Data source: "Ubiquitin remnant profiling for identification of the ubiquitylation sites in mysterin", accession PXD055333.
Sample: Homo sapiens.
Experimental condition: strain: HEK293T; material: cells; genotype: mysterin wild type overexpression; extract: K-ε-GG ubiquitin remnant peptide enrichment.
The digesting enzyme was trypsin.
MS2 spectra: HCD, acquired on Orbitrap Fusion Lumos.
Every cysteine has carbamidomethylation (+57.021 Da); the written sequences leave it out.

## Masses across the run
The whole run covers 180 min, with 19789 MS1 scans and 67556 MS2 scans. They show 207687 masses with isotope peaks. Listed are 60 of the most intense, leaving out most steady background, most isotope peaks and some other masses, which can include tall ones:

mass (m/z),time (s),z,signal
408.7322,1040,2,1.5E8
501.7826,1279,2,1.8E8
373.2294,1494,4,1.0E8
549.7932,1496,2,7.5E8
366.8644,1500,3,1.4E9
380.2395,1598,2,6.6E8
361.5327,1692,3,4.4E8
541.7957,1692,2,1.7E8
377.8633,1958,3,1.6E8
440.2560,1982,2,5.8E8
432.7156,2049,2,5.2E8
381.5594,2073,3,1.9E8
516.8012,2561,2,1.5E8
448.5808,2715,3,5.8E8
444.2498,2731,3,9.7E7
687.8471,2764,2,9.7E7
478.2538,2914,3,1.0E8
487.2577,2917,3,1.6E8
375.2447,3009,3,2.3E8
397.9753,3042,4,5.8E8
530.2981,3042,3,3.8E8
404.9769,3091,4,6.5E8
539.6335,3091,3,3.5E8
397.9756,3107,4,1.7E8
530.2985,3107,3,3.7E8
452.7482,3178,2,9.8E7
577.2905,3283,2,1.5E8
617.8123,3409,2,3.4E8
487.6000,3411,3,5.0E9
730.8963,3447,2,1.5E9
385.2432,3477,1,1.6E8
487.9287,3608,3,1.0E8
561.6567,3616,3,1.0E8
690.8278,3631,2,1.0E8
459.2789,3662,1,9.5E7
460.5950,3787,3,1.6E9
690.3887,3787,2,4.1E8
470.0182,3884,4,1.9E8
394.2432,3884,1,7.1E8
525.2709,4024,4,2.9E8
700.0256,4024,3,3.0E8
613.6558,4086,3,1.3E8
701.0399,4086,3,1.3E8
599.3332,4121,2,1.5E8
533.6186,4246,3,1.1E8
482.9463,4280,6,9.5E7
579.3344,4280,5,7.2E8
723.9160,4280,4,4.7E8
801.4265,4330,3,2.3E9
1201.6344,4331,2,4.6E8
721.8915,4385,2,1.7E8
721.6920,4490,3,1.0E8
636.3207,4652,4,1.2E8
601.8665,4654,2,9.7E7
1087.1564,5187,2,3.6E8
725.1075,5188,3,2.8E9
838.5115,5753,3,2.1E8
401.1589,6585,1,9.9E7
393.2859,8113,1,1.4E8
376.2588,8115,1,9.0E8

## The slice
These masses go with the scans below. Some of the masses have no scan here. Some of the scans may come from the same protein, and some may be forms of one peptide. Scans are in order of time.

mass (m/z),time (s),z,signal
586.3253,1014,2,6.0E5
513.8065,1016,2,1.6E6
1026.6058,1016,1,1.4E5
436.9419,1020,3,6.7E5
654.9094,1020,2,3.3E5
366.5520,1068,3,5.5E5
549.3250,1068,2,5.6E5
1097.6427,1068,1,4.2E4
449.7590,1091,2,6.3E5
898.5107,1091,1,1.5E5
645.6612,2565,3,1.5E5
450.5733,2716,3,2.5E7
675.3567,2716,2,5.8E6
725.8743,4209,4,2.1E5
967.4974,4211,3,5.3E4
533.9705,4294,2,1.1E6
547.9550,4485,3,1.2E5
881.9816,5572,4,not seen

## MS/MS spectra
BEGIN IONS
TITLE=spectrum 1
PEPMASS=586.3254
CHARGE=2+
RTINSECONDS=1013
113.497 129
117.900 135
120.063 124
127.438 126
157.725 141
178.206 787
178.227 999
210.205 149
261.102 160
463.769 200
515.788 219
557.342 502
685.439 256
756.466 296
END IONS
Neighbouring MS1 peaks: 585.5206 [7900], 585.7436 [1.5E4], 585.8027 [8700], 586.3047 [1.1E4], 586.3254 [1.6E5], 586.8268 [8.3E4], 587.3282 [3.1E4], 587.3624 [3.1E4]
Marked peaks: y4 (557.342), y5 (685.439), y6 (756.466)
Best hit: AASGEAKPK[GG]AK, probability 0.80 or AASGEAKPKAK[GG], probability 0.10
From: Histone H1.4 (H1-4, P10412) (or a close relative)

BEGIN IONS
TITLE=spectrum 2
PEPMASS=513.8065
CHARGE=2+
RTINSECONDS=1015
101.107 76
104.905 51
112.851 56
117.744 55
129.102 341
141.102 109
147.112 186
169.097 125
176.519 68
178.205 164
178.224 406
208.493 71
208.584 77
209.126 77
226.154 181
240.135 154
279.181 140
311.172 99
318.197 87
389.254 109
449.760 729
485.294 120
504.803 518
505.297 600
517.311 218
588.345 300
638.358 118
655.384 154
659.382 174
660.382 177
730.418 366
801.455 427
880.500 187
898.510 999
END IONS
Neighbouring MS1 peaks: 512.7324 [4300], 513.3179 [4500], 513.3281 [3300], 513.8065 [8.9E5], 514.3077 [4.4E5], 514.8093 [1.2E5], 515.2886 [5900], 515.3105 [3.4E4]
Marked peaks: y1 (147.112), y2 (389.254), y4 (517.311), y5 (588.345), y6 (659.382), y7 (730.418), y8 (801.455), y9 (898.510), y9^2 (449.760), b2 (226.154), b8 (638.358), b9 (880.500), y1-H2O (129.102), b2-NH3 (209.126), b3-H2O (279.181), b8-NH3^2 (311.172), a1 (101.107), precursor-H2O^2 (504.803), precursor-NH3^2 (505.297), internal-PA-CO (141.102), internal-PA (169.097), internal-PAA (240.135)
Best hit: KPAAAAGAK[GG]K, probability 0.98
From: Histone H1.4 (H1-4, P10412)

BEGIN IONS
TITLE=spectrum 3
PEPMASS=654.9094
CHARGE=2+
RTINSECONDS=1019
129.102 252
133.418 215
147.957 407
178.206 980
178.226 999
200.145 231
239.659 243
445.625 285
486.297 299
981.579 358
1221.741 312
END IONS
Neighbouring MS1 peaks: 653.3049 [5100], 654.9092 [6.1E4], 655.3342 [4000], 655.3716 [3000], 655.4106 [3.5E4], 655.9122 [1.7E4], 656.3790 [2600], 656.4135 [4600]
Marked peaks: y3 (486.297), y9 (981.579), y1-H2O (129.102)
Best hit: AKKPAGAAKK[GG]PK, probability 0.50 or AKKPAGAAK[GG]KPK, probability 0.10
From: Histone H1.4 (H1-4, P10412), if the peptide is right

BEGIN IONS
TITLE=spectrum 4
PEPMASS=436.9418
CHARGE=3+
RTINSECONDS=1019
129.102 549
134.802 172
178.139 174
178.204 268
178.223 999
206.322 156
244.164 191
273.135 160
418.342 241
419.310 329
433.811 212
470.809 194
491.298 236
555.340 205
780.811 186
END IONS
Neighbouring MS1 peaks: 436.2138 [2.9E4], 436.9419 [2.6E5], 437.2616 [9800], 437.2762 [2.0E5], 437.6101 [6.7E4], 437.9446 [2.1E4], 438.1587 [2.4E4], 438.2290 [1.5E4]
Marked peaks: y2 (244.164), y9^2 (491.298), y10^2 (555.340), y1-H2O (129.102)
Best hit: AKKPAGAAK[GG]KPK, probability 0.45 or AKKPAGAAKK[GG]PK, probability 0.35 or AKK[GG]PAGAAKKPK, probability 0.05
From: Histone H1.4 (H1-4, P10412)

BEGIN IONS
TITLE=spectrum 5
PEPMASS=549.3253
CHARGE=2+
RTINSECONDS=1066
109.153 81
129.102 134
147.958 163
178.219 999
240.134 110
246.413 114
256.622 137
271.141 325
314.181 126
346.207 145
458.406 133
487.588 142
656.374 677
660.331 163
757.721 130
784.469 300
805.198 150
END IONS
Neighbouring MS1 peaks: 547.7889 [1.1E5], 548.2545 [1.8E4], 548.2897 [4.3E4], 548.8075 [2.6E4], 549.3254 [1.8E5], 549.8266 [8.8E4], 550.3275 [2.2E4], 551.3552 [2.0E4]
Marked peaks: y4 (346.207), y8 (656.374), y9 (784.469), b2 (314.181), y1-H2O (129.102), internal-PAA (240.134), internal-AAAG (271.141)
Best hit: AK[GG]KPAAAAGAK, probability 0.90
From: Histone H1.4 (H1-4, P10412)

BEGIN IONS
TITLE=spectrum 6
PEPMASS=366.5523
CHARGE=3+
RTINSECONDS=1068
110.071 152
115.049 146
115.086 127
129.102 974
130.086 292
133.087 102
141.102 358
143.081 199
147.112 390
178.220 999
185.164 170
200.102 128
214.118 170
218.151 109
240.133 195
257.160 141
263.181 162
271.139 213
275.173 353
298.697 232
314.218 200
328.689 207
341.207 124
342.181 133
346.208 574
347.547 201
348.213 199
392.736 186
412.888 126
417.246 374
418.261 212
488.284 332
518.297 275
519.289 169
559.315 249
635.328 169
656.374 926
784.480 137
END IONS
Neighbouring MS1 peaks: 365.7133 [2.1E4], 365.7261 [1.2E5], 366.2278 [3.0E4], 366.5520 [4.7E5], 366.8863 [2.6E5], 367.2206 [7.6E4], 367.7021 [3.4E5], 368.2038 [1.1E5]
Same neutral mass as scan 5, at another charge and at about the same time. Recurring here: scan 5's y4, y8 and y9.
Marked peaks: y1 (147.112), y2 (218.151), y3 (275.173), y4 (346.208), y5 (417.246), y6 (488.284), y7 (559.315), y8 (656.374), y8^2 (328.689), y9 (784.480), y9^2 (392.736), b6^2 (341.207), y1-H2O (129.102), y1-NH3 (130.086), y3-H2O (257.160), internal-AA-CO (115.086), internal-AA (143.081), internal-AAG (200.102), internal-AAA (214.118), internal-PAA (240.133), internal-AAAG (271.139)
Best hit: AK[GG]KPAAAAGAK, probability 0.85 or AKK[GG]PAAAAGAK, probability 0.10
From: Histone H1.4 (H1-4, P10412)

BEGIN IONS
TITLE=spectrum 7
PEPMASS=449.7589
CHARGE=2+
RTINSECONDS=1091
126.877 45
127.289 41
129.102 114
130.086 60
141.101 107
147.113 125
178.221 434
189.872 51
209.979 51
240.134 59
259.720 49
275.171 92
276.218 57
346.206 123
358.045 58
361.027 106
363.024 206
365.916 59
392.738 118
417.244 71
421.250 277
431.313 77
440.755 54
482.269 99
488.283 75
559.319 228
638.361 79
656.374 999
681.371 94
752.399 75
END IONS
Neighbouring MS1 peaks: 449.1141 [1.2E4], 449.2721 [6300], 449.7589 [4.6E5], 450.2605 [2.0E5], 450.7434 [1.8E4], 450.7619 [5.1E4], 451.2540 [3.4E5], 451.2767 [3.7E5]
Against scan 6, the neutral mass is about 199.13 Da lighter. The peaks in common include that scan's y1, y3, y4, y5, y6, y7 and y8.
Marked peaks: y1 (147.113), y3 (275.171), y4 (346.206), y5 (417.244), y6 (488.283), y7 (559.319), y8 (656.374), b4 (482.269), b7 (681.371), b8 (752.399), y1-H2O (129.102), y1-NH3 (130.086), precursor-H2O^2 (440.755), internal-PAA (240.134)
Best hit: K[GG]PAAAAGAK, probability 0.99
From: Histone H1.4 (H1-4, P10412)

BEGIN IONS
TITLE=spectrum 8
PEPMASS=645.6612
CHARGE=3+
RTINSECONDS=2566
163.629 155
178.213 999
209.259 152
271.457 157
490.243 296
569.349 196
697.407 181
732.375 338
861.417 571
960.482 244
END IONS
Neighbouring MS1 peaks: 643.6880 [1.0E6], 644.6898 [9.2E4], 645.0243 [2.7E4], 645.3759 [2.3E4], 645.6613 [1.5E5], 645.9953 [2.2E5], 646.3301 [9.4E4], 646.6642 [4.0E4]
Marked peaks: y4 (490.243), y5 (732.375), y6 (861.417), y7 (960.482), b5 (569.349), b7 (697.407)
Best hit: K[GG]ALAAAGYDVEK[GG]NNSR, probability 0.35
From: Histone H1.4 (H1-4, P10412) (or a close relative), if the peptide is right

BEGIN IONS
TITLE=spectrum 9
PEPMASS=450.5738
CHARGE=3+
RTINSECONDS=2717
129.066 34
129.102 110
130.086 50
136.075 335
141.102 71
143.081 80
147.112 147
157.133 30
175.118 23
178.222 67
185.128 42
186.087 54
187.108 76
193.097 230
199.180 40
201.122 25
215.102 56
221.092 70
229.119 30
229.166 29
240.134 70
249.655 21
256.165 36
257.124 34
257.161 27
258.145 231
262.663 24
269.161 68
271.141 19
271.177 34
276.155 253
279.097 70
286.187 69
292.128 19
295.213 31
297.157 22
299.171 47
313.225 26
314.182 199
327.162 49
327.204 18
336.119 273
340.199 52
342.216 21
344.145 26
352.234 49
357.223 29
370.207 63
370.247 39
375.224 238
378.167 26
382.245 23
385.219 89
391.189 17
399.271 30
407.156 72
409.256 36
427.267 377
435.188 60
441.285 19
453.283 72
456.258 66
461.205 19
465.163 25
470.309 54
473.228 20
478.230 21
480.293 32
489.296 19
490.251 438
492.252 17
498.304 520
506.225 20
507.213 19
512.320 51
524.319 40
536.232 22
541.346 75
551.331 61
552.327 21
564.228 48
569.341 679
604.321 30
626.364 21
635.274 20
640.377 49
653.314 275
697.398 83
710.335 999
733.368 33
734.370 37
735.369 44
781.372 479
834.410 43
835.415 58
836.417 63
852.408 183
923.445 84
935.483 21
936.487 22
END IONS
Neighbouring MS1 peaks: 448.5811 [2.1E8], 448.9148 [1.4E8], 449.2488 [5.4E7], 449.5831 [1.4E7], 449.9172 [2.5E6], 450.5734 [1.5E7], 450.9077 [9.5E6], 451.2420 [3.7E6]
Marked peaks: y1 (147.112), y2 (276.155), y3 (375.224), y4 (490.251), y5 (653.314), y5^2 (327.162), y6 (710.335), y7 (781.372), y7^2 (391.189), y8 (852.408), y9 (923.445), b2 (314.182), b3 (427.267), b4 (498.304), b4^2 (249.655), b5 (569.341), b6 (640.377), b7 (697.398), y1-H2O (129.102), y1-NH3 (130.086), y2-H2O (258.145), y4-NH3 (473.228), b2-NH3 (297.157), b3-H2O (409.256), b4-H2O (480.293), b5-H2O (551.331), b7-H2O^2 (340.199), a2 (286.187), a3 (399.271), a4 (470.309), a5 (541.346), internal-AG (129.066), internal-AA (143.081), internal-AL-CO (157.133), internal-AL (185.128), internal-DV-CO (187.108), internal-GY-CO (193.097), internal-VE-CO (201.122), internal-DV (215.102), internal-GY (221.092), internal-VE (229.119), internal-ALA (256.165), internal-AAAG (271.141), internal-YD (279.097), internal-AGY (292.128), internal-ALAA (327.204), internal-GYD (336.119), internal-DVE (344.145), internal-YDV (378.167), internal-AGYD (407.156), internal-GYDV (435.188), immonium Y (136.075)
Best hit: K[GG]ALAAAGYDVEK, probability 0.99
From: Histone H1.4 (H1-4, P10412) (or a close relative)

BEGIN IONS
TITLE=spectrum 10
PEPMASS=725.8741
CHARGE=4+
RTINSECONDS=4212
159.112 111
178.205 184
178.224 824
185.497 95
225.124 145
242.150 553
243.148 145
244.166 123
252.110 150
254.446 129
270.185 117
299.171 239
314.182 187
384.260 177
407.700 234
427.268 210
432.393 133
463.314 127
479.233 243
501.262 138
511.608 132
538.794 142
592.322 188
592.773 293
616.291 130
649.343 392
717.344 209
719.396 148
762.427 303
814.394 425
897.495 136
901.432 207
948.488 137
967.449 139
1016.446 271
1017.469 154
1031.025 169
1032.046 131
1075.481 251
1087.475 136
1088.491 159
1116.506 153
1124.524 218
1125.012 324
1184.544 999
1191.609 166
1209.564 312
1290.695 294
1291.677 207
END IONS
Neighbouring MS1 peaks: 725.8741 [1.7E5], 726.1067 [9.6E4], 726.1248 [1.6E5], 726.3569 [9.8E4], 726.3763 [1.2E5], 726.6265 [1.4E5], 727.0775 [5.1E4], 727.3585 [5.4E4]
Marked peaks: y2 (244.166), y4 (501.262), y5 (616.291), y6 (717.344), y7 (814.394), y7^2 (407.700), y8 (901.432), y9 (1016.446), y10 (1087.475), y11 (1184.544), y11^2 (592.773), b2 (252.110), b4 (479.233), b5 (592.322), b6 (649.343), b7 (762.427), b10^2 (538.794), b11 (1191.609), b12 (1290.695), b13^3 (511.608), internal-K[GG]A (314.182), internal-K[GG]AI (427.268)
Best hit: HNINIGITNVDVK[GG]AIPADSPTDQEPK, probability 0.99
From: Choline/ethanolamine transporter FLVCR1 (FLVCR1, Q9Y5Y0)

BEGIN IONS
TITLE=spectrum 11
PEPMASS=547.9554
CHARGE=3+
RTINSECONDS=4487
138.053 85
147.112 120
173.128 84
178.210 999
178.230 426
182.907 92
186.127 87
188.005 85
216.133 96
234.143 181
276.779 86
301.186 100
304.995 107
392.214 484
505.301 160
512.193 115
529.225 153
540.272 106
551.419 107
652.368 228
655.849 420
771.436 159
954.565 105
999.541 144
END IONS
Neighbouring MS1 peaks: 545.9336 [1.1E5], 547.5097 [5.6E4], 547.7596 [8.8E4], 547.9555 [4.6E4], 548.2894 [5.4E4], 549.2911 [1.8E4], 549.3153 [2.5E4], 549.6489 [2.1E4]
Marked peaks: y1 (147.112), y3 (301.186), y6 (771.436), y8 (999.541), y11^2 (655.849)
Best hit: MSLPDVDLDLK[GG]GPK, probability 0.90
From: Neuroblast differentiation-associated protein AHNAK (AHNAK, Q09666)

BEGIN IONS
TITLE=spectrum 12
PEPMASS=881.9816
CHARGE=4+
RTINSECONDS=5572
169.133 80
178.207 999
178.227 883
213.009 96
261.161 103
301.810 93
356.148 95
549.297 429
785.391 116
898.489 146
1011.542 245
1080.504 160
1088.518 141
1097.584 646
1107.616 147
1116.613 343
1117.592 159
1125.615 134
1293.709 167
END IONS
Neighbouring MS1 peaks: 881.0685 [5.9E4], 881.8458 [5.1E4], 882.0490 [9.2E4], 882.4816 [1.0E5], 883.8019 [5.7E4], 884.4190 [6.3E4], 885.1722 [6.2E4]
Marked peaks: -
Best hit: unknown

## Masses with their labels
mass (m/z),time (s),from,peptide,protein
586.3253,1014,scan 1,AASGEAKPK[GG]AK (site uncertain),H1-4 (or a close relative)
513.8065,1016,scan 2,KPAAAAGAK[GG]K,H1-4
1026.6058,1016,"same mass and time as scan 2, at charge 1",KPAAAAGAK[GG]K,H1-4
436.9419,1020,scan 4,AKKPAGAAK[GG]KPK (site uncertain),H1-4
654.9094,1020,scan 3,AKKPAGAAKK[GG]PK (only a guess),"H1-4, if the peptide is right"
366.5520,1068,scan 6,AK[GG]KPAAAAGAK (site uncertain),H1-4
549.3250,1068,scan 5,AK[GG]KPAAAAGAK,H1-4
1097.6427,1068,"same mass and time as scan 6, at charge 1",AK[GG]KPAAAAGAK (site uncertain),H1-4
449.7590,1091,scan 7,K[GG]PAAAAGAK,H1-4
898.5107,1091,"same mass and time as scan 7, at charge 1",K[GG]PAAAAGAK,H1-4
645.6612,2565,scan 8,K[GG]ALAAAGYDVEK[GG]NNSR (only a guess),"H1-4 (or a close relative), if the peptide is right"
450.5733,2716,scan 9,K[GG]ALAAAGYDVEK,H1-4 (or a close relative)
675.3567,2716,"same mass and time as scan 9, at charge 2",K[GG]ALAAAGYDVEK,H1-4 (or a close relative)
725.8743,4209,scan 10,HNINIGITNVDVK[GG]AIPADSPTDQEPK,FLVCR1
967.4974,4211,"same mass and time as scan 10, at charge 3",HNINIGITNVDVK[GG]AIPADSPTDQEPK,FLVCR1
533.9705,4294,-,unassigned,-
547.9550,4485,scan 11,MSLPDVDLDLK[GG]GPK,AHNAK
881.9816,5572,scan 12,unassigned,-

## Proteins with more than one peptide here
- Scans 1, 2, 4, 5, 6, 7 and 9: 6 peptides of Histone H1.4 (H1-4, P10412). These scans cover residues 64-75, 111-121, 128-139 and 158-169 of its 219 residues. 2 of the peptides could also come from a close relative. Scans 3 and 8 may belong here too.